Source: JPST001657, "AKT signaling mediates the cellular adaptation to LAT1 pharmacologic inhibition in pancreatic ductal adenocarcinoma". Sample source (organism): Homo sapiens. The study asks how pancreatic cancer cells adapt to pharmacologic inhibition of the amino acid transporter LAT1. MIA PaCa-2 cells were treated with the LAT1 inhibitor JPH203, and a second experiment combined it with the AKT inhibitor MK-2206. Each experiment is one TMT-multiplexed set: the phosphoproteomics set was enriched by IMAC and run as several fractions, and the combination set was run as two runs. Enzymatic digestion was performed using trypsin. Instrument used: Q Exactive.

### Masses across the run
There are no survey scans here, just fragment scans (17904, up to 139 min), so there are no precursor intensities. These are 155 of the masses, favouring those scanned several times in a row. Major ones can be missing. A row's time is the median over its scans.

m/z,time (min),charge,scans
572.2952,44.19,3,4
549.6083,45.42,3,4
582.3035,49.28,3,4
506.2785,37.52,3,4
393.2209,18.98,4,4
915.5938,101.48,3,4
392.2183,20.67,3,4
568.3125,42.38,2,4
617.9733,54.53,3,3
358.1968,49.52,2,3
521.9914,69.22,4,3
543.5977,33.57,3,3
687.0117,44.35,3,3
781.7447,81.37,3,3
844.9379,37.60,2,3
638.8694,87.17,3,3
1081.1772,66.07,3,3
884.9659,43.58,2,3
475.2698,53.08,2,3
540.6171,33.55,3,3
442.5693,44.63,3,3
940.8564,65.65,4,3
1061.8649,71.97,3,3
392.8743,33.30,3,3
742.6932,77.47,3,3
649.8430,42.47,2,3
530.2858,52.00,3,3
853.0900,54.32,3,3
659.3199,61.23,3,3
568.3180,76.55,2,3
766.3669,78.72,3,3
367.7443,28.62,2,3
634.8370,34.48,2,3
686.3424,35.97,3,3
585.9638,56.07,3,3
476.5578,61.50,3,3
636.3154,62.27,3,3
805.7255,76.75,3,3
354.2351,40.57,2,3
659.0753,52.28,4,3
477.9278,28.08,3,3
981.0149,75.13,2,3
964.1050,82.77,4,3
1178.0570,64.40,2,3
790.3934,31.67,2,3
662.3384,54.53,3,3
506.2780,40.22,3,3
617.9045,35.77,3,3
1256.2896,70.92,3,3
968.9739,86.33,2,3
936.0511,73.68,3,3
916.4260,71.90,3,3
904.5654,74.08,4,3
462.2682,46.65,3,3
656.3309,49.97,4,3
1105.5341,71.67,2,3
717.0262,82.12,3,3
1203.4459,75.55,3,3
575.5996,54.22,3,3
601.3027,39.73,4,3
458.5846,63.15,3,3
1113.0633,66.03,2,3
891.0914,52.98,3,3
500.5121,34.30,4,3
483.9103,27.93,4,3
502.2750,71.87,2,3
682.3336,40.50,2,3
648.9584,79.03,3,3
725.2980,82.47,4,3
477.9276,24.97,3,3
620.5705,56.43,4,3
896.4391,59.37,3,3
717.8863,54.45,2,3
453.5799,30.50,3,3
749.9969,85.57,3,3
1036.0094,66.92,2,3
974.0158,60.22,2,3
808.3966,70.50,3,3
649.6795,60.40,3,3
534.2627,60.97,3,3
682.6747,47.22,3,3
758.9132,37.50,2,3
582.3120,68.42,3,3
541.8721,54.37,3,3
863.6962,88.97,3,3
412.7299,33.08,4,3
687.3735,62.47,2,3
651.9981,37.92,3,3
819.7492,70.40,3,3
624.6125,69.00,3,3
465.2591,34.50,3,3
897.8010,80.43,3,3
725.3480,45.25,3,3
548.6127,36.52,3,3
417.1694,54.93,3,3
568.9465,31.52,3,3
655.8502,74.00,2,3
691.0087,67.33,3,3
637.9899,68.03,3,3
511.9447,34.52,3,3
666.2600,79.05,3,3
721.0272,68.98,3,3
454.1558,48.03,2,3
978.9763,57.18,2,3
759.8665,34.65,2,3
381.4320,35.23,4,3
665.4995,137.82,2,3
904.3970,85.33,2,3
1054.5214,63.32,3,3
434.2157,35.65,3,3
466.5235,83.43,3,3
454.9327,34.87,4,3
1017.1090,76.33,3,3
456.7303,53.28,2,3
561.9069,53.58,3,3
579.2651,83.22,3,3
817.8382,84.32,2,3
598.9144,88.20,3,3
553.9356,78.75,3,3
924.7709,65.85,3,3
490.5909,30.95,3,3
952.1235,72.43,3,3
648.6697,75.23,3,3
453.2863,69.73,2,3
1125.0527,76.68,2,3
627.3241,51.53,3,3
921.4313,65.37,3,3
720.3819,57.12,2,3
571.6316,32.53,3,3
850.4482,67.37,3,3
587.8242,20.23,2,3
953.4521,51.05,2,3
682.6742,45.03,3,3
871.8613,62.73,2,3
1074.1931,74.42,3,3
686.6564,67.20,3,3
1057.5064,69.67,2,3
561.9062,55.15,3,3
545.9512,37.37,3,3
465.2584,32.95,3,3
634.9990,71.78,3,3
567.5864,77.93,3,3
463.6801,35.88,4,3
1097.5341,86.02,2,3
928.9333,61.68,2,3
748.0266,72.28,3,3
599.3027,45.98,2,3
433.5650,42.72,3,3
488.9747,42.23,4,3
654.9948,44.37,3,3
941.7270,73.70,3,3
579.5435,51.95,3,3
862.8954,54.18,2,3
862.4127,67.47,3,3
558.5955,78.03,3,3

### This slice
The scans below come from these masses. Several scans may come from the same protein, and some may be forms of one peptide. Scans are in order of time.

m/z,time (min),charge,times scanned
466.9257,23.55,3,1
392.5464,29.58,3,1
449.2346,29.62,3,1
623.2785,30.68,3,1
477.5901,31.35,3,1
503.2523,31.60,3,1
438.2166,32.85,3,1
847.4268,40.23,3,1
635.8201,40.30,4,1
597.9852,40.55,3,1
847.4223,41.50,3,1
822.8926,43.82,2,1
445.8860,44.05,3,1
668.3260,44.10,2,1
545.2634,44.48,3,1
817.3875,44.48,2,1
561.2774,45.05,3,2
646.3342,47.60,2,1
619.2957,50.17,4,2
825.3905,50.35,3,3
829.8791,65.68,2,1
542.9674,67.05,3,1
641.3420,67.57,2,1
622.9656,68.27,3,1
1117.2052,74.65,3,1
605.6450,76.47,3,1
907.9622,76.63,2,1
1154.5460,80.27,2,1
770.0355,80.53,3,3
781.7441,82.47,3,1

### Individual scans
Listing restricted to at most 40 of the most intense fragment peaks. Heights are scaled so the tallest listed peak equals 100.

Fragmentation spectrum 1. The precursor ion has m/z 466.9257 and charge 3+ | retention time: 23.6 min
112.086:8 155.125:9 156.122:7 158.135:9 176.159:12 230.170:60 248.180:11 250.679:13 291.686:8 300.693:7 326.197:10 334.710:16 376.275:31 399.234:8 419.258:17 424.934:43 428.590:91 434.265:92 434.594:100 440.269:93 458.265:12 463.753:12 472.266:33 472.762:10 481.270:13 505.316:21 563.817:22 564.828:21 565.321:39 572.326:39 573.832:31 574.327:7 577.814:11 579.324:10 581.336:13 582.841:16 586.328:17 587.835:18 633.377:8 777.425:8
Suggested sequence: no peptide assigned

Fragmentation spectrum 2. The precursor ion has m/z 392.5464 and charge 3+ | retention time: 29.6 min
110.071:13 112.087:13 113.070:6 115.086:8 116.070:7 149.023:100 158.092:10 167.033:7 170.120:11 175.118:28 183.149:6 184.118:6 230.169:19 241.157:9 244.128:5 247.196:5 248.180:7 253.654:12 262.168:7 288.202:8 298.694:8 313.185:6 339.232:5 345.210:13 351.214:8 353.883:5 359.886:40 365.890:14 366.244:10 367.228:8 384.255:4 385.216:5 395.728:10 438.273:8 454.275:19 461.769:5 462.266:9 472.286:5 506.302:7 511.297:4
Suggested sequence: (tmt)-HRT(ph)PSLR
Confidence in the match: moderate, 75%
Not ruled out: (tmt)-HRTPS(ph)LR (very low, 25%)
From: Isoform Gamma of Paxillin (PXN, P49023-3)
Identified fragments (first sequence):
175.12  y1+
288.20  y2+
472.29  y4+
367.23  b1+
184.12  b1++
262.17  b2++
158.09  y1-NH3+
454.28  y4-H2O+
506.30  b2-NH3+
253.65  b2-NH3++
395.73  b5-H3PO4++
339.23  a1+
359.89  precursor-H3PO4+++
110.07  imm H
112.09  imm R-NH3
230.17  tag ion

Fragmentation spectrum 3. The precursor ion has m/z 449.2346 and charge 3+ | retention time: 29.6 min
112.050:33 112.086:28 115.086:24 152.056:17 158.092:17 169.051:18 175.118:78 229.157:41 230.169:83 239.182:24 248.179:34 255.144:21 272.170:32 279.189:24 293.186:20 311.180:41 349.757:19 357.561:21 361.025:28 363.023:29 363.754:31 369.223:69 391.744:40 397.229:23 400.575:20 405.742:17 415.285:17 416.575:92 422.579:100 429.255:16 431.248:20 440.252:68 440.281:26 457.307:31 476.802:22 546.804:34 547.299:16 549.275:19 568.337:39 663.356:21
Suggested sequence: (tmt)-ARQPQS(ph)PPR
Confidence in the match: very high, 99%
Not ruled out: none
From: Pericentrin (PCNT, O95613)
Identified fragments:
175.12  y1+
272.17  y2+
369.22  y3+
457.31  b2+
229.16  b2++
293.19  b3++
405.74  b5++
158.09  y1-NH3+
255.14  y2-NH3+
663.36  y6-H3PO4+
440.28  b2-NH3+
568.34  b3-NH3+
397.23  b5-NH3++
440.25  b6-H3PO4++
416.58  precursor-H3PO4+++
112.09  imm R-NH3
230.17  tag ion

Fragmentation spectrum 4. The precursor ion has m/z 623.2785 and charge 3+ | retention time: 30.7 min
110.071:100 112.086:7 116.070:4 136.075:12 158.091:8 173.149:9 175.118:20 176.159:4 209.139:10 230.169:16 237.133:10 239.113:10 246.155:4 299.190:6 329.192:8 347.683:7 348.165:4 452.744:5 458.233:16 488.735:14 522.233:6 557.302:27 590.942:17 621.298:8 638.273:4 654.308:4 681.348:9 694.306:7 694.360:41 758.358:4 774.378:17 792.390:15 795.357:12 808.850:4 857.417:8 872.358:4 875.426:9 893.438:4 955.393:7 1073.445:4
Suggested sequence: (tmt)-S(ph)TSATDTHHVEM(ox)AR
Confidence in the match: moderate, 80%
Not ruled out: (tmt)-ST(ph)SATDTHHVEM(ox)AR (very low, 10%)
From: Branched-chain alpha-ketoacid dehydrogenase kinase (BCKDK, O14874)
Identified fragments (first sequence):
175.12  y1+
246.16  y2+
522.23  y4+
621.30  y5+
758.36  y6+
872.36  b6+
158.09  y1-NH3+
329.19  y3-CH4SO+
458.23  y4-CH4SO+
557.30  y5-CH4SO+
694.36  y6-CH4SO+
638.27  b4-H2O+
774.38  b6-H3PO4+
875.43  b7-H3PO4+
955.39  b7-H2O+
110.07  imm H
112.09  imm R-NH3
230.17  tag ion

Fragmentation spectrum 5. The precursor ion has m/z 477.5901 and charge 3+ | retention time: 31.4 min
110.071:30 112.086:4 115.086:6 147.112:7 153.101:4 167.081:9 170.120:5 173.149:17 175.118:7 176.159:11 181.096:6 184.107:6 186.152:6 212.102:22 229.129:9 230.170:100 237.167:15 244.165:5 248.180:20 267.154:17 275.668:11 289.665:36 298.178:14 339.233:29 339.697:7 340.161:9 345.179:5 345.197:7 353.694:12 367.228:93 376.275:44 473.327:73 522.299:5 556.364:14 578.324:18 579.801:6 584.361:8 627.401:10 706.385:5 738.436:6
Suggested sequence: (tmt)-HPNQAT(ph)PK(tmt)
Confidence in the match: very high, 99%
Not ruled out: none
From: Enhancer of mRNA-decapping protein 3 (EDC3, Q96F86)
Identified fragments:
376.28  y1+
473.33  y2+
237.17  y2++
367.23  b1+
578.32  b3+
289.67  b3++
706.39  b4+
353.69  b4++
556.36  y3-H3PO4+
627.40  y4-H3PO4+
345.18  b4-NH3++
339.23  a1+
184.11  internal PN-CO
212.10  internal PN
340.16  internal PNQ
110.07  imm H
230.17  tag ion

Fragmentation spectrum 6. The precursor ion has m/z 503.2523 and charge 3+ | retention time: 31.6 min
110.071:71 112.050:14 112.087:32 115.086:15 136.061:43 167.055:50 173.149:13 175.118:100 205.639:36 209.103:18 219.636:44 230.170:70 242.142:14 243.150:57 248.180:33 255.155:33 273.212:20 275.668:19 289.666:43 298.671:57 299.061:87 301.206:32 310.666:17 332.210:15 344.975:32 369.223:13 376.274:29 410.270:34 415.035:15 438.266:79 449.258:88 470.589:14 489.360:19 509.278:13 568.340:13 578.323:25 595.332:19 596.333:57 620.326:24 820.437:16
Suggested sequence: (tmt)-AHASLM(ox)S(ph)PGRR
Confidence in the match: high, 85%
Not ruled out: (tmt)-AHAS(ph)LM(ox)SPGRR (very low, 10%)
From: Protein NPAT (NPAT, Q14207)
Identified fragments (first sequence):
175.12  y1+
243.15  y4++
301.21  b1+
438.27  b2+
219.64  b2++
255.16  b3++
596.33  b4+
298.67  b4++
578.32  b4-H2O+
289.67  b4-H2O++
273.21  a1+
410.27  a2+
568.34  a4+
470.59  precursor-H3PO4+++
209.10  internal HA
110.07  imm H
112.09  imm R-NH3
230.17  tag ion

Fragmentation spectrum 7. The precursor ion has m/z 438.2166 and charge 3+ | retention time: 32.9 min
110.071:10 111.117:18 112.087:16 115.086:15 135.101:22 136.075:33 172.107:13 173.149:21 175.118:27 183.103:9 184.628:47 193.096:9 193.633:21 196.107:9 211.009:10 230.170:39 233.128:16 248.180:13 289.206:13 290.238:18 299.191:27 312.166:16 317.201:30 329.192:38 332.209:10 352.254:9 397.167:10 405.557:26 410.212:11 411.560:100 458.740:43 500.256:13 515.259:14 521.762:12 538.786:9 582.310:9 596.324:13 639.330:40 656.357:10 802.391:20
Suggested sequence: (tmt)-S(ph)PYGGGRPGR
Confidence in the match: very high, 99%
Not ruled out: none
From: Small ribosomal subunit protein uS4 (RPS9, P46781)
Identified fragments:
175.12  y1+
329.19  y3+
656.36  y7+
410.21  y8++
458.74  y9++
397.17  b1+
312.17  y3-NH3+
582.31  y6-NH3+
639.33  y7-NH3+
802.39  y8-NH3+
405.56  precursor-H3PO4+++
112.09  imm R-NH3
136.08  imm Y
230.17  tag ion

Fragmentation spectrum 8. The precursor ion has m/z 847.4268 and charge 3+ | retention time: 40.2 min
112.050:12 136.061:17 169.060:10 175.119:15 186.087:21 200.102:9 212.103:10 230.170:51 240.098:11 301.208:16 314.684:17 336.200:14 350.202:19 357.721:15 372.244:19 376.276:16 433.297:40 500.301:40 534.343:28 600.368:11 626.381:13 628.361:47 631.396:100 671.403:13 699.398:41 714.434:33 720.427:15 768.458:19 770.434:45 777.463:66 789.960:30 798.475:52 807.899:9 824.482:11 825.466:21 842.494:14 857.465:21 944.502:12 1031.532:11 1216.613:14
Suggested sequence: (tmt)-AAQQAASSSGQGQQAQT(ph)PTGK(tmt)
Confidence in the match: high, 90%
Not ruled out: none
From: Casein kinase I isoform alpha (CSNK1A1, P48729)
Identified fragments:
376.28  y1+
433.30  y2+
534.34  y3+
631.40  y4+
301.21  b1+
372.24  b2+
500.30  b3+
628.36  b4+
699.40  b5+
770.43  b6+
857.47  b7+
944.50  b8+
1031.53  b9+
1216.61  b11+
714.43  y5-H3PO4+
357.72  y5-H3PO4++
842.49  y6-H3PO4+
600.37  a4+
671.40  a5+
186.09  internal GQ
200.10  internal AQ
230.17  tag ion

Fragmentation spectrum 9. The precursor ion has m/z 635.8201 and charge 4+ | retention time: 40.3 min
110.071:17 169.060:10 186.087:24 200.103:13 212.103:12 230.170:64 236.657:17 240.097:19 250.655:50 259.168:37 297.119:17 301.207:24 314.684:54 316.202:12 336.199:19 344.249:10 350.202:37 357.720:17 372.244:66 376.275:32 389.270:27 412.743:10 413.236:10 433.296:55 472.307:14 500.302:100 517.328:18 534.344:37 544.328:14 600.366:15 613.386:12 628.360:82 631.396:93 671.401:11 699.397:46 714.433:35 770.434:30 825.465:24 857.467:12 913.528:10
The same neutral mass as scan 8, at another charge and at about the same time. Recurring here: that scan's b4+, b5+, b6+, b7+, y1+, y2+, y3+ and y4+.
Suggested sequence: (tmt)-AAQQAASSSGQGQQAQT(ph)PTGK(tmt)
Confidence in the match: very high, 99%
Not ruled out: none
From: Casein kinase I isoform alpha (CSNK1A1, P48729)
Identified fragments:
376.28  y1+
433.30  y2+
534.34  y3+
631.40  y4+
316.20  y4++
301.21  b1+
372.24  b2+
500.30  b3+
628.36  b4+
699.40  b5+
770.43  b6+
857.47  b7+
613.39  y4-H2O+
714.43  y5-H3PO4+
357.72  y5-H3PO4++
913.53  y7-H3PO4+
344.25  a2+
472.31  a3+
600.37  a4+
671.40  a5+
186.09  internal GQ
200.10  internal AQ
230.17  tag ion

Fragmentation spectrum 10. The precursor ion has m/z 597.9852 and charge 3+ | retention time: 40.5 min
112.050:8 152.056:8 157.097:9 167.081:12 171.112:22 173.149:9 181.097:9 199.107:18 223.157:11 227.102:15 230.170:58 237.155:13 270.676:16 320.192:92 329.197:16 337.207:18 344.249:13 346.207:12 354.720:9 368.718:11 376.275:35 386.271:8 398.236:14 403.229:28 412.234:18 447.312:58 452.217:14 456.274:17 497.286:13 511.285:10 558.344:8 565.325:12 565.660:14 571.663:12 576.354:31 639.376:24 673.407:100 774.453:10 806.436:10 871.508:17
Suggested sequence: (tmt)-RSPS(ph)PSPTPEAK(tmt)
Confidence in the match: high, 95%
Not ruled out: none
From: SWI/SNF complex subunit SMARCC2 (SMARCC2, Q8TAQ2)
Identified fragments:
376.28  y1+
447.31  y2+
576.35  y3+
673.41  y4+
337.21  y4++
774.45  y5+
871.51  y6+
386.27  b1+
237.16  b2++
558.34  y3-H2O+
456.27  b2-NH3+
639.38  b4-H3PO4+
320.19  b4-H3PO4++
368.72  b5-H3PO4++
412.23  b6-H3PO4++
452.22  b6-H2O++
511.29  b8-H3PO4++
565.33  precursor-H3PO4+++
171.11  internal PT-CO
181.10  internal PT-H2O
199.11  internal PT
227.10  internal PE
230.17  tag ion
565.66  precursor-H3PO4+++ isotope

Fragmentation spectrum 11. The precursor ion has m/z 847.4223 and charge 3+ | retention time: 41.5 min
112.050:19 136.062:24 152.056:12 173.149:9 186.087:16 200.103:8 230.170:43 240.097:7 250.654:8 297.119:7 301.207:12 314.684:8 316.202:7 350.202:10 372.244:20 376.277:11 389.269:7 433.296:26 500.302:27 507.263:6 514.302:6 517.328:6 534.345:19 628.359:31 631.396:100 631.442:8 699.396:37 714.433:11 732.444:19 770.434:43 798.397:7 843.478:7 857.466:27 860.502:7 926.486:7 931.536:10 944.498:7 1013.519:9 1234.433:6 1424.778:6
The same neutral mass as scan 9, in a different charge state. A modification may sit on another residue here, which would move the fragments between the two sites. Recurring here: scan 9's b5+, b6+, b7+, y1+, y2+, y3+, y4+ and y4++.
Suggested sequence: (tmt)-AAQQAASSS(ph)GQGQQAQTPTGK(tmt)
Confidence in the match: high, 85%
Not ruled out: (tmt)-AAQQAASS(ph)SGQGQQAQTPTGK(tmt) (very low, 10%)
From: Casein kinase I isoform alpha (CSNK1A1, P48729)
Identified fragments (first sequence):
376.28  y1+
433.30  y2+
534.35  y3+
631.40  y4+
316.20  y4++
732.44  y5+
860.50  y6+
931.54  y7+
301.21  b1+
372.24  b2+
500.30  b3+
628.36  b4+
699.40  b5+
770.43  b6+
857.47  b7+
944.50  b8+
714.43  y5-H2O+
843.48  y6-NH3+
926.49  b8-H2O+
1013.52  b9-H3PO4+
186.09  internal GQ
200.10  internal AQ
230.17  tag ion

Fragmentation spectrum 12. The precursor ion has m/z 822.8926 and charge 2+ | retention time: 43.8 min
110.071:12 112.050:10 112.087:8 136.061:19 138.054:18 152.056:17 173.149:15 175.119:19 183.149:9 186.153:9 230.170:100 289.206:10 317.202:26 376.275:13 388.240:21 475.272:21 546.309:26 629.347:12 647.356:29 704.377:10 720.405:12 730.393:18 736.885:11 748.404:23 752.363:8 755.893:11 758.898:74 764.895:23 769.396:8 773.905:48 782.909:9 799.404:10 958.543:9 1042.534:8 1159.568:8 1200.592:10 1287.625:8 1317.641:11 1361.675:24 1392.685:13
Suggested sequence: (tmt)-SINDAS(ph)SVSTAQR
Confidence in the match: moderate, 75%
Not ruled out: none
From: Zinc finger protein 525 (ZNF525, Q8N782), if the peptide is right
Identified fragments:
175.12  y1+
317.20  b1+
730.39  b5+
289.21  a1+
773.91  precursor-H3PO4++
112.09  imm R-NH3
230.17  tag ion

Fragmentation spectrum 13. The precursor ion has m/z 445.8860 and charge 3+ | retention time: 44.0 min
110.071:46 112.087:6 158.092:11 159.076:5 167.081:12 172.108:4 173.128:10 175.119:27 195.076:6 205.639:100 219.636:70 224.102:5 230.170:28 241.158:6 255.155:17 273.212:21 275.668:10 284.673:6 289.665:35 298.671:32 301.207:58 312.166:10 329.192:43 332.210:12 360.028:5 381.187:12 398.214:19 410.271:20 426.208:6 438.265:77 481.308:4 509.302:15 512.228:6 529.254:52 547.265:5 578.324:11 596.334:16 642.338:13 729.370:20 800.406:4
Relative to scan 6, this peptide measures about 172.10 Da lighter. Shared peaks include that scan's b1+, b2+, b2++, b3++, b4+, b4++ and y1+.
Suggested sequence: (tmt)-AHASLMS(ph)PGR
Confidence in the match: very high, 99%
Not ruled out: none
From: Protein NPAT (NPAT, Q14207)
Identified fragments:
175.12  y1+
329.19  y3+
301.21  b1+
438.27  b2+
219.64  b2++
509.30  b3+
255.16  b3++
596.33  b4+
298.67  b4++
158.09  y1-NH3+
312.17  y3-NH3+
398.21  y4-H3PO4+
529.25  y5-H3PO4+
642.34  y6-H3PO4+
729.37  y7-H3PO4+
800.41  y8-H3PO4+
578.32  b4-H2O+
289.67  b4-H2O++
273.21  a1+
410.27  a2+
481.31  a3+
159.08  internal AS
110.07  imm H
112.09  imm R-NH3
230.17  tag ion

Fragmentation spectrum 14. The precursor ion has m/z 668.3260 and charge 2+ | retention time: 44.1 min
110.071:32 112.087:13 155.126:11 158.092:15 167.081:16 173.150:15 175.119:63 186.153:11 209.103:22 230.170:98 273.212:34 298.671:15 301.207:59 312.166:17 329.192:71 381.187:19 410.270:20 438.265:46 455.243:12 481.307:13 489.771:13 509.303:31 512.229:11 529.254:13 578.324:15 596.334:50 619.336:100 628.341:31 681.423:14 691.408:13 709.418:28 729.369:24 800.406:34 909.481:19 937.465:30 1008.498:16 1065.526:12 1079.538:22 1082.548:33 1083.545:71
The same neutral mass as scan 13, in a different charge state and at about the same time. Recurring here: that scan's b1+, b2+, b3+, b4+, y1+ and y3+.
Suggested sequence: (tmt)-AHASLMS(ph)PGR
Confidence in the match: very high, 99%
Not ruled out: none
From: Protein NPAT (NPAT, Q14207)
Identified fragments:
175.12  y1+
329.19  y3+
301.21  b1+
438.27  b2+
509.30  b3+
596.33  b4+
709.42  b5+
158.09  y1-NH3+
312.17  y3-NH3+
529.25  y5-H3PO4+
729.37  y7-H3PO4+
800.41  y8-H3PO4+
937.47  y9-H3PO4+
578.32  b4-H2O+
691.41  b5-H2O+
909.48  b7-H3PO4+
455.24  b7-H3PO4++
273.21  a1+
410.27  a2+
481.31  a3+
681.42  a5+
619.34  precursor-H3PO4++
209.10  internal HA
110.07  imm H
112.09  imm R-NH3
230.17  tag ion

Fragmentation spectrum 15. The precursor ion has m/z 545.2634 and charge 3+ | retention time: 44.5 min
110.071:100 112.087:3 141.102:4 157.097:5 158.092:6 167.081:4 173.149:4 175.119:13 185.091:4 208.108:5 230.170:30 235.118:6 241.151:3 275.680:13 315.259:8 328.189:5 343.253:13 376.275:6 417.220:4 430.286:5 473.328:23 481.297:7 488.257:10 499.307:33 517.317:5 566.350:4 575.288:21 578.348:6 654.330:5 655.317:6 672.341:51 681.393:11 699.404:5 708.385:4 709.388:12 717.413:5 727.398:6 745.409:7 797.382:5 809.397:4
Suggested sequence: (tmt)-ISS(ph)PMHPSAGGQR
Confidence in the match: very high, 98%
Not ruled out: none
From: Transcription elongation factor SPT5 (SUPT5H, O00267)
Identified fragments:
175.12  y1+
417.22  y4+
488.26  y5+
575.29  y6+
672.34  y7+
809.40  y8+
343.25  b1+
430.29  b2+
158.09  y1-NH3+
654.33  y7-H2O+
655.32  y7-NH3+
499.31  b3-H3PO4+
727.40  b5-H3PO4+
315.26  a1+
157.10  internal PS-CO
167.08  internal PS-H2O
185.09  internal PS
235.12  internal HP
110.07  imm H
112.09  imm R-NH3
230.17  tag ion

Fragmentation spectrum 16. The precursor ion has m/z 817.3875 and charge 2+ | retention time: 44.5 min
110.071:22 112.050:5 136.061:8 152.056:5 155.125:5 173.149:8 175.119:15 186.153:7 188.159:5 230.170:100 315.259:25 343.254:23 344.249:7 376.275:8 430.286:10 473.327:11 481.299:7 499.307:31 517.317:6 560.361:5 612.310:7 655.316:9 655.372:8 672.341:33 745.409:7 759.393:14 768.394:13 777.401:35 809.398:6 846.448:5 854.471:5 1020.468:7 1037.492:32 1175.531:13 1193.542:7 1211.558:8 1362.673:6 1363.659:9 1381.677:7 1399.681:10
Same neutral mass as scan 15, at another charge and at about the same time. Shared peaks include scan 15's b1+, b2+, y1+, y7+ and y8+.
Suggested sequence: (tmt)-ISS(ph)PMHPSAGGQR
Confidence in the match: very high, 99%
Not ruled out: none
From: Transcription elongation factor SPT5 (SUPT5H, O00267)
Identified fragments:
175.12  y1+
672.34  y7+
809.40  y8+
1037.49  y10+
343.25  b1+
430.29  b2+
655.32  y7-NH3+
1020.47  y10-NH3+
1193.54  y12-H3PO4+
499.31  b3-H3PO4+
315.26  a1+
768.39  precursor-H3PO4++
110.07  imm H
230.17  tag ion

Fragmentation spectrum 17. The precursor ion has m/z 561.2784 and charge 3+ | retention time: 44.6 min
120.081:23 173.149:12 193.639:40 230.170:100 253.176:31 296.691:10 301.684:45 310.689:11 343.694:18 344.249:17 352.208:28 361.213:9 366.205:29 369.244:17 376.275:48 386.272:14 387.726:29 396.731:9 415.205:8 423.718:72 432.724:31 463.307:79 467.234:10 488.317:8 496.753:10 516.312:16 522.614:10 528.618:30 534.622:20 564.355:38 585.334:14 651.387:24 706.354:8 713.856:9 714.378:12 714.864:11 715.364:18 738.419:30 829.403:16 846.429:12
Suggested sequence: (tmt)-RFS(ph)EDSSTSK(tmt)
Confidence in the match: very high, 99%
Not ruled out: none
From: Protein NPAT (NPAT, Q14207)
Identified fragments:
376.28  y1+
463.31  y2+
564.36  y3+
651.39  y4+
738.42  y5+
386.27  b1+
193.64  b1++
516.31  b2-NH3+
301.68  b3-H3PO4++
366.21  b4-H3PO4++
846.43  b5-H3PO4+
423.72  b5-H3PO4++
467.23  b6-H3PO4++
528.62  precursor-H3PO4+++
120.08  imm F
230.17  tag ion

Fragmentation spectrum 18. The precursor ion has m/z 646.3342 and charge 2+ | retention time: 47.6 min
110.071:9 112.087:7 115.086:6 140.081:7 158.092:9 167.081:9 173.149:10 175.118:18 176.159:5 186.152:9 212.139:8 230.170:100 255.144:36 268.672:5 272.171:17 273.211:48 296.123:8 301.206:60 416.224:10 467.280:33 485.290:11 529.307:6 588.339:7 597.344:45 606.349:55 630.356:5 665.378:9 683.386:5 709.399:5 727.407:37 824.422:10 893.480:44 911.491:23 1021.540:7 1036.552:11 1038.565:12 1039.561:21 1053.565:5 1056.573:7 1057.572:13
Suggested sequence: (tmt)-APS(ph)PTLGSPR
Confidence in the match: very high, 99%
Not ruled out: none
From: Kinesin-like protein KIF26A (KIF26A, Q9ULI4)
Identified fragments:
175.12  y1+
272.17  y2+
416.22  y4+
529.31  y5+
630.36  y6+
727.41  y7+
301.21  b1+
158.09  y1-NH3+
255.14  y2-NH3+
709.40  y7-H2O+
893.48  y9-H3PO4+
467.28  b3-H3PO4+
665.38  b5-H3PO4+
273.21  a1+
597.34  precursor-H3PO4++
112.09  imm R-NH3
230.17  tag ion

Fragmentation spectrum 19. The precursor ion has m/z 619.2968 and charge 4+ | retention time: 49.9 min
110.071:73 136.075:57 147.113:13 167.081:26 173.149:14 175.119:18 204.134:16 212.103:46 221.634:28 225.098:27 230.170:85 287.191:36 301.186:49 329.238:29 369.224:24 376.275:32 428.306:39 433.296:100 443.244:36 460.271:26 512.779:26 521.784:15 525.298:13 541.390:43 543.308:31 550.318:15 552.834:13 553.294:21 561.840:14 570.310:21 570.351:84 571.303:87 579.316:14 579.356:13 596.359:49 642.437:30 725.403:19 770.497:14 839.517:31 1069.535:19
Suggested sequence: (tmt)-GSS(ph)QPNLSTSHSEQEYGK(tmt)
Confidence in the match: low, 55%
Not ruled out: (tmt)-GS(ph)SQPNLSTSHSEQEYGK(tmt) (very low, 20%); (tmt)-GSSQPNLS(ph)TSHSEQEYGK(tmt) (very low, 5%)
From: Isoform 2 of Epsin-2 (EPN2, O95208-2) (or a close relative)
Identified fragments (first sequence):
376.28  y1+
433.30  y2+
596.36  y3+
725.40  y4+
1069.54  y7+
287.19  b1+
443.24  b3-H3PO4+
571.30  b4-H3PO4+
110.07  imm H
136.08  imm Y
230.17  tag ion

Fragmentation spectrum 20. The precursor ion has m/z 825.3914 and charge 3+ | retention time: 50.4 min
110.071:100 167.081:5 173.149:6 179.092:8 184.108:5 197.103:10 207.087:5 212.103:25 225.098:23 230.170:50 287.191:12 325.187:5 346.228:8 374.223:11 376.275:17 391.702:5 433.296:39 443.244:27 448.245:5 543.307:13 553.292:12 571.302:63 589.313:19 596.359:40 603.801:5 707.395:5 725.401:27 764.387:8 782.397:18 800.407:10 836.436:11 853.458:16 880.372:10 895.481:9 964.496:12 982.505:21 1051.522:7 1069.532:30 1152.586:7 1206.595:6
Suggested sequence: (tmt)-GSS(ph)QPNLSTSHSEQEYGK(tmt)
Confidence in the match: very high, 98%
Not ruled out: none
From: Isoform 2 of Epsin-2 (EPN2, O95208-2) (or a close relative)
Identified fragments:
376.28  y1+
433.30  y2+
596.36  y3+
725.40  y4+
853.46  y5+
982.51  y6+
1069.53  y7+
1206.60  y8+
603.80  y8++
287.19  b1+
374.22  b2+
880.37  b6+
707.40  y4-H2O+
836.44  y5-NH3+
964.50  y6-H2O+
1051.52  y7-H2O+
443.24  b3-H3PO4+
571.30  b4-H3PO4+
782.40  b6-H3PO4+
895.48  b7-H3PO4+
346.23  a2+
184.11  internal PN-CO
197.10  internal SH-CO
207.09  internal SH-H2O
212.10  internal PN
225.10  internal SH
325.19  internal PNL
110.07  imm H
230.17  tag ion

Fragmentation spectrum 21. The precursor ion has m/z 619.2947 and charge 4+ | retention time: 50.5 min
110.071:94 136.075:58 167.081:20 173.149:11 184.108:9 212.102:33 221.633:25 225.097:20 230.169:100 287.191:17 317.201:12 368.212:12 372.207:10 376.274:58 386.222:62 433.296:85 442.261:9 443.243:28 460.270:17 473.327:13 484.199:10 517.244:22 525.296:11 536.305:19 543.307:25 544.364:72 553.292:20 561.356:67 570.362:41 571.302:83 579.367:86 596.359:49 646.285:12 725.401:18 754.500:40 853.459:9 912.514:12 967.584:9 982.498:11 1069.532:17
Same neutral mass as scan 20, in a different charge state and at about the same time. Recurring here: that scan's b1+, y1+, y2+, y3+, y4+, y5+, y6+ and y7+.
Suggested sequence: (tmt)-GSS(ph)QPNLSTSHSEQEYGK(tmt)
Confidence in the match: low, 60%
Not ruled out: (tmt)-GS(ph)SQPNLSTSHSEQEYGK(tmt) (very low, 30%)
From: Isoform 2 of Epsin-2 (EPN2, O95208-2) (or a close relative)
Identified fragments (first sequence):
376.27  y1+
433.30  y2+
596.36  y3+
725.40  y4+
853.46  y5+
982.50  y6+
1069.53  y7+
287.19  b1+
443.24  b3-H3PO4+
571.30  b4-H3PO4+
110.07  imm H
136.08  imm Y
230.17  tag ion

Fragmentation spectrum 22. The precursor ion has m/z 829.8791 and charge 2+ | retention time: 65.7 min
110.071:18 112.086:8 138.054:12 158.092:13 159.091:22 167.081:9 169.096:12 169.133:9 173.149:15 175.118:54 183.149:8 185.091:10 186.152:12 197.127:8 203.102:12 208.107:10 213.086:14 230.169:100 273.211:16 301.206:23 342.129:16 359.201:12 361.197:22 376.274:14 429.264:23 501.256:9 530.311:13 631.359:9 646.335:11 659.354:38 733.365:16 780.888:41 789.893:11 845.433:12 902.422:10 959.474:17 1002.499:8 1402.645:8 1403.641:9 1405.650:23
Suggested sequence: (tmt)-AQTEWNTGT(ph)WR
Confidence in the match: high, 90%
Not ruled out: (tmt)-AQTEWNT(ph)GTWR (very low, 10%)
From: Secretory carrier-associated membrane protein 4 (SCAMP4, Q969E2)
Identified fragments (first sequence):
175.12  y1+
361.20  y2+
301.21  b1+
429.26  b2+
530.31  b3+
659.35  b4+
845.43  b5+
959.47  b6+
158.09  y1-NH3+
501.26  y4-H3PO4+
342.13  y5-NH3++
902.42  y7-H3PO4+
273.21  a1+
631.36  a4+
780.89  precursor-H3PO4++
112.09  imm R-NH3
159.09  imm W
230.17  tag ion

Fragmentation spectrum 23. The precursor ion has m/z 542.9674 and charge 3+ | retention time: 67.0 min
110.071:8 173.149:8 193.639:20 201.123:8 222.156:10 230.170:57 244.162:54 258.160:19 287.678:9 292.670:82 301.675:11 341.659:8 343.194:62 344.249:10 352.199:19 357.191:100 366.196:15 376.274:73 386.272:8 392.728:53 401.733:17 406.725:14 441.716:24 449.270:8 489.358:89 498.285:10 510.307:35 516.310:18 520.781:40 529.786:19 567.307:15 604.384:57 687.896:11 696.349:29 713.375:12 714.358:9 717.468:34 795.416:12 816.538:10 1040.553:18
Suggested sequence: (tmt)-RES(ph)EVLDLK(tmt)
Confidence in the match: very high, 99%
Not ruled out: none
From: Pericentrin (PCNT, O95613)
Identified fragments:
376.27  y1+
489.36  y2+
604.38  y3+
717.47  y4+
816.54  y5+
386.27  b1+
193.64  b1++
258.16  b2++
341.66  b3++
498.29  b2-NH3+
292.67  b3-H3PO4++
713.38  b4-H3PO4+
357.19  b4-H3PO4++
406.73  b5-H3PO4++
1040.55  b7-H3PO4+
520.78  b7-H3PO4++
510.31  precursor-H3PO4+++
230.17  tag ion

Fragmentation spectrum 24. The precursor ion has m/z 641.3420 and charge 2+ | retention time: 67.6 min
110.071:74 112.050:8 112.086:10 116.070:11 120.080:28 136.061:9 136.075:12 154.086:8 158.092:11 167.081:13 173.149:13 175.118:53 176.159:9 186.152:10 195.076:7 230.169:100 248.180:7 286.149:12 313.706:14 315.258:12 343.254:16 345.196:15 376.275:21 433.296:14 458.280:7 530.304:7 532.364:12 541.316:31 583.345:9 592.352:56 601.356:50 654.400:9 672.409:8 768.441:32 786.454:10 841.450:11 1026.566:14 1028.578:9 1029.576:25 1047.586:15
Suggested sequence: (tmt)-LES(ph)LNIQR
Confidence in the match: very high, 99%
Not ruled out: none
From: Eukaryotic translation initiation factor 3 subunit A (EIF3A, Q14152)
Identified fragments:
175.12  y1+
530.30  y4+
343.25  b1+
158.09  y1-NH3+
286.15  y2-NH3+
841.45  y7-H3PO4+
541.32  b3-H3PO4+
654.40  b4-H3PO4+
768.44  b5-H3PO4+
315.26  a1+
592.35  precursor-H3PO4++
112.09  imm R-NH3
230.17  tag ion

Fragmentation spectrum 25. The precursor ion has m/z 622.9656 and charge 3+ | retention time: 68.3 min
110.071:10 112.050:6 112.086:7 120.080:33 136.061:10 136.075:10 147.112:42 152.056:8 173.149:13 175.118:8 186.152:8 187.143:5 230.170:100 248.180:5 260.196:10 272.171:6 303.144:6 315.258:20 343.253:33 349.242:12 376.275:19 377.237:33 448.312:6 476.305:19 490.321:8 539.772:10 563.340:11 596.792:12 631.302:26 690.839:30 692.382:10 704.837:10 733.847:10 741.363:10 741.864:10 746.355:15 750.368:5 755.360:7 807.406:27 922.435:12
Suggested sequence: (tmt)-FLSHS(ph)T(ph)DSLNK(tmt)
Confidence in the match: very low, 25%
Not ruled out: (tmt)-FLSHS(ph)TDS(ph)LNK(tmt) (very low, 25%); (tmt)-FLS(ph)HS(ph)TDSLNK(tmt) (very low, 15%); (tmt)-FLS(ph)HST(ph)DSLNK(tmt) (very low, 10%)
From: A-kinase anchor protein 13 (AKAP13, Q12802), if the peptide is right
Identified fragments (first sequence):
376.28  y1+
377.24  b1+
490.32  b2+
596.79  y8-H3PO4++
349.24  a1+
110.07  imm H
120.08  imm F
230.17  tag ion

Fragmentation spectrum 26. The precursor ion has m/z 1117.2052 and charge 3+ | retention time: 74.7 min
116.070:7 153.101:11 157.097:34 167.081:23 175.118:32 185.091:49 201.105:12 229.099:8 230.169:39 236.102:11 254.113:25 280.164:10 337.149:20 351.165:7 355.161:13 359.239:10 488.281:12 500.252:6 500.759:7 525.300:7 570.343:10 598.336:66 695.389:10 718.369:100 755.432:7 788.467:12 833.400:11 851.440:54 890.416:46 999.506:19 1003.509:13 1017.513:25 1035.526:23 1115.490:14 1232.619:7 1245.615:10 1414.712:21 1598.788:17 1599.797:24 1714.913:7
Suggested sequence: not identified

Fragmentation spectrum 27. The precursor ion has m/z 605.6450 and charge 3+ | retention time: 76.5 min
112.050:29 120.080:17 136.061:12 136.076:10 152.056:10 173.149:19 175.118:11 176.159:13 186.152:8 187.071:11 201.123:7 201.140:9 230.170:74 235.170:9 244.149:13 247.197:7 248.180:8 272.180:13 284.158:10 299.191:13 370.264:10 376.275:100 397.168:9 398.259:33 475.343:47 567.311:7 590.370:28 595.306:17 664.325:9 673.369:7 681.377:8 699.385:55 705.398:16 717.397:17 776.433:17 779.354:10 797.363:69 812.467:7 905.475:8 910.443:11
Suggested sequence: (tmt)-S(ph)VVSDLEADDVK(tmt)
Confidence in the match: very high, 99%
Not ruled out: none
From: DNA topoisomerase 2-alpha (TOP2A, P11388)
Identified fragments:
376.28  y1+
475.34  y2+
590.37  y3+
705.40  y4+
776.43  y5+
905.48  y6+
397.17  b1+
595.31  b3+
797.36  b5+
910.44  b6+
398.26  b2-H3PO4+
664.33  b4-H2O+
699.39  b5-H3PO4+
779.35  b5-H2O+
812.47  b6-H3PO4+
567.31  a3+
187.07  internal AD
230.17  tag ion

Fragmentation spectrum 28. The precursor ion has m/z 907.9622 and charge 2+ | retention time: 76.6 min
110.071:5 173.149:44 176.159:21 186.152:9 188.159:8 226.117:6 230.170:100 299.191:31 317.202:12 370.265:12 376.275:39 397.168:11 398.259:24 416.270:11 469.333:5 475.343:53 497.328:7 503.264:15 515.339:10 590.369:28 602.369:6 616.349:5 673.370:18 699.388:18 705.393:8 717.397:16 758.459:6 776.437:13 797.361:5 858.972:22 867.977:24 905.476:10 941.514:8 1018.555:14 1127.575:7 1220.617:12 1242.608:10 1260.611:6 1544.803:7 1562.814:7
Same neutral mass as scan 27, in a different charge state and at about the same time. Recurring here: that scan's b1+, b5+, y1+, y2+, y3+, y4+, y5+ and y6+.
Suggested sequence: (tmt)-S(ph)VVSDLEADDVK(tmt)
Confidence in the match: high, 90%
Not ruled out: (tmt)-SVVS(ph)DLEADDVK(tmt) (very low, 10%)
From: DNA topoisomerase 2-alpha (TOP2A, P11388)
Identified fragments (first sequence):
376.28  y1+
475.34  y2+
590.37  y3+
705.39  y4+
776.44  y5+
905.48  y6+
1018.56  y7+
1220.62  y9+
397.17  b1+
797.36  b5+
398.26  b2-H3PO4+
497.33  b3-H3PO4+
699.39  b5-H3PO4+
941.51  b7-H3PO4+
1127.58  b9-H3PO4+
1242.61  b10-H3PO4+
858.97  precursor-H3PO4++
230.17  tag ion

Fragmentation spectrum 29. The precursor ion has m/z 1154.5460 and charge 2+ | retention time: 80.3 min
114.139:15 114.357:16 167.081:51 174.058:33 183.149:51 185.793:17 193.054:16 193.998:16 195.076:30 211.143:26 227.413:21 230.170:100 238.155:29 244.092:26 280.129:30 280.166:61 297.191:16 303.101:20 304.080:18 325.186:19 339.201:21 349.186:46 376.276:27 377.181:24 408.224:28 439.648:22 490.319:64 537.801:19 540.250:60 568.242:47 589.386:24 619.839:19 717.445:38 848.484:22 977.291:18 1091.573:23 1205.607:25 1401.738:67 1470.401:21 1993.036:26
Suggested sequence: (ac)-MEVS(ph)PLQPVNENMQVNK(tmt)
Confidence in the match: very high, 99%
Not ruled out: none
From: DNA topoisomerase 2-alpha (TOP2A, P11388)
Identified fragments:
376.28  y1+
490.32  y2+
589.39  y3+
717.45  y4+
848.48  y5+
1091.57  y7+
1205.61  y8+
1401.74  y10+
174.06  b1+
303.10  b2+
568.24  b5-H3PO4+
325.19  internal QPV
339.20  internal PLQ
230.17  tag ion

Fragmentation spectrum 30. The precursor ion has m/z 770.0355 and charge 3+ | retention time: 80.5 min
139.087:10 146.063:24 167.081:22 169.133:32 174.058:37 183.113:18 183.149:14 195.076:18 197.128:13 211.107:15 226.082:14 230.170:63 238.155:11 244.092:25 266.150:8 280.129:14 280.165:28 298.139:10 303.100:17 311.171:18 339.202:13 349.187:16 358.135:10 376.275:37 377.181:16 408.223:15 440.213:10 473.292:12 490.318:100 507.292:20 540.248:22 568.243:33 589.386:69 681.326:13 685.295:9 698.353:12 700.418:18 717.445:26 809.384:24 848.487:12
Same neutral mass as scan 29, at another charge and at about the same time. The peaks in common include that scan's b1+, b2+, y1+, y2+, y3+, y4+ and y5+.
Suggested sequence: (ac)-MEVS(ph)PLQPVNENMQVNK(tmt)
Confidence in the match: very high, 99%
Not ruled out: none
From: DNA topoisomerase 2-alpha (TOP2A, P11388)
Identified fragments:
376.28  y1+
490.32  y2+
589.39  y3+
717.45  y4+
848.49  y5+
174.06  b1+
303.10  b2+
473.29  y2-NH3+
700.42  y4-NH3+
568.24  b5-H3PO4+
681.33  b6-H3PO4+
809.38  b7-H3PO4+
146.06  a1+
169.13  internal PV-CO
197.13  internal PV
226.08  internal NE-H2O
244.09  internal NE
311.17  internal PVN
339.20  internal PLQ
358.14  internal NEN
440.21  internal PVNE
685.30  internal PVNENM
230.17  tag ion

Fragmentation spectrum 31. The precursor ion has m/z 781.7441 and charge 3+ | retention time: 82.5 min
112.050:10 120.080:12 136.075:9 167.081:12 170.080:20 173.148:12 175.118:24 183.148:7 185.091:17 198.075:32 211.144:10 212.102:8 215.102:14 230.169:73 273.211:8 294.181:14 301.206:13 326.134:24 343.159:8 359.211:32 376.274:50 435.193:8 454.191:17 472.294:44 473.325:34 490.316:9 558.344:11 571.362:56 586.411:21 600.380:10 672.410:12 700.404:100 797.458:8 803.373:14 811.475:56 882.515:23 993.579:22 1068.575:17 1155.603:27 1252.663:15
Suggested sequence: (tmt)-ELVEPLT(ph)PSGEAPNQALLR
Confidence in the match: very high, 99%
Not ruled out: none
From: Epidermal growth factor receptor (EGFR, P00533)
Identified fragments:
175.12  y1+
600.38  y5+
811.48  y7+
882.52  y8+
1068.58  y10+
1155.60  y11+
1252.66  y12+
359.21  b1+
472.29  b2+
571.36  b3+
700.40  b4+
797.46  b5+
993.58  b7-H3PO4+
672.41  a4+
167.08  internal PS-H2O
183.15  internal PL-CO
185.09  internal PS
211.14  internal PL
212.10  internal PN
230.17  tag ion

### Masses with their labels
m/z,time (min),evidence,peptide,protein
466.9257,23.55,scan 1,unknown,-
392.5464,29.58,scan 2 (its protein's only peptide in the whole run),(tmt)-HRT(ph)PSLR (site uncertain),PXN (rests on one peptide)
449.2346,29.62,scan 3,(tmt)-ARQPQS(ph)PPR,PCNT
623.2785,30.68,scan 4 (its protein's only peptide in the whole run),(tmt)-S(ph)TSATDTHHVEM(ox)AR (site uncertain),BCKDK (rests on one peptide)
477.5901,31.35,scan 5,(tmt)-HPNQAT(ph)PK(tmt),EDC3
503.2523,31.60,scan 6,(tmt)-AHASLM(ox)S(ph)PGRR (site uncertain),NPAT
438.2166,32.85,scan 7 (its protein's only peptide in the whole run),(tmt)-S(ph)PYGGGRPGR,RPS9 (rests on one peptide)
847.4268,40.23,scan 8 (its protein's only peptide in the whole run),(tmt)-AAQQAASSSGQGQQAQT(ph)PTGK(tmt),CSNK1A1 (rests on one peptide)
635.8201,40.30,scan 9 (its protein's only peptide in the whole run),(tmt)-AAQQAASSSGQGQQAQT(ph)PTGK(tmt),CSNK1A1 (rests on one peptide)
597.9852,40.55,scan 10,(tmt)-RSPS(ph)PSPTPEAK(tmt),SMARCC2
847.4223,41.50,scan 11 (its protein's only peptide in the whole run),(tmt)-AAQQAASSS(ph)GQGQQAQTPTGK(tmt) (site uncertain),CSNK1A1 (rests on one peptide)
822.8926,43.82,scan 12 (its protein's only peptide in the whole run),(tmt)-SINDAS(ph)SVSTAQR (uncertain),"ZNF525, if the peptide is right (rests on one peptide)"
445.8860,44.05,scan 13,(tmt)-AHASLMS(ph)PGR,NPAT
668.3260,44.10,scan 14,(tmt)-AHASLMS(ph)PGR,NPAT
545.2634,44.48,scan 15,(tmt)-ISS(ph)PMHPSAGGQR,SUPT5H
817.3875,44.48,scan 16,(tmt)-ISS(ph)PMHPSAGGQR,SUPT5H
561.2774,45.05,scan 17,(tmt)-RFS(ph)EDSSTSK(tmt),NPAT
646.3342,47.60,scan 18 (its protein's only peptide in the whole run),(tmt)-APS(ph)PTLGSPR,KIF26A (rests on one peptide)
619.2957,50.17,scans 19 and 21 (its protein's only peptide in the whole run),(tmt)-GSS(ph)QPNLSTSHSEQEYGK(tmt) (site uncertain),EPN2 (or a close relative) (rests on one peptide)
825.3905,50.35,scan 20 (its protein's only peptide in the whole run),(tmt)-GSS(ph)QPNLSTSHSEQEYGK(tmt),EPN2 (or a close relative) (rests on one peptide)
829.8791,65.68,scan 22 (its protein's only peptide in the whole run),(tmt)-AQTEWNTGT(ph)WR (site uncertain),SCAMP4 (rests on one peptide)
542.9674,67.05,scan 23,(tmt)-RES(ph)EVLDLK(tmt),PCNT
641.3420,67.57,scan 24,(tmt)-LES(ph)LNIQR,EIF3A
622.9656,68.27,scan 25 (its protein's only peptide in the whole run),(tmt)-FLSHS(ph)T(ph)DSLNK(tmt) (only a guess),"AKAP13, if the peptide is right (rests on one peptide)"
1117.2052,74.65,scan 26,unknown,-
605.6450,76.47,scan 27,(tmt)-S(ph)VVSDLEADDVK(tmt),TOP2A
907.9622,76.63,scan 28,(tmt)-S(ph)VVSDLEADDVK(tmt) (site uncertain),TOP2A
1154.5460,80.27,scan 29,(ac)-MEVS(ph)PLQPVNENMQVNK(tmt),TOP2A
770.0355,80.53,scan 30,(ac)-MEVS(ph)PLQPVNENMQVNK(tmt),TOP2A
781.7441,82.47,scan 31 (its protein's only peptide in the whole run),(tmt)-ELVEPLT(ph)PSGEAPNQALLR,EGFR (rests on one peptide)

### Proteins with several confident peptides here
- Scans 3 and 23: 2 peptides of Pericentrin (PCNT, O95613). These scans cover residues 1651-1659 and 3237-3245 of its 3336 residues.
- Scans 6, 13, 14 and 17: 3 peptides of Protein NPAT (NPAT, Q14207). These scans cover residues 201-211 and 1294-1303 of its 1427 residues.
- Scans 27, 28, 29 and 30: 2 peptides of DNA topoisomerase 2-alpha (TOP2A, P11388). These scans cover residues 1-17 and 1374-1385 of its 1531 residues.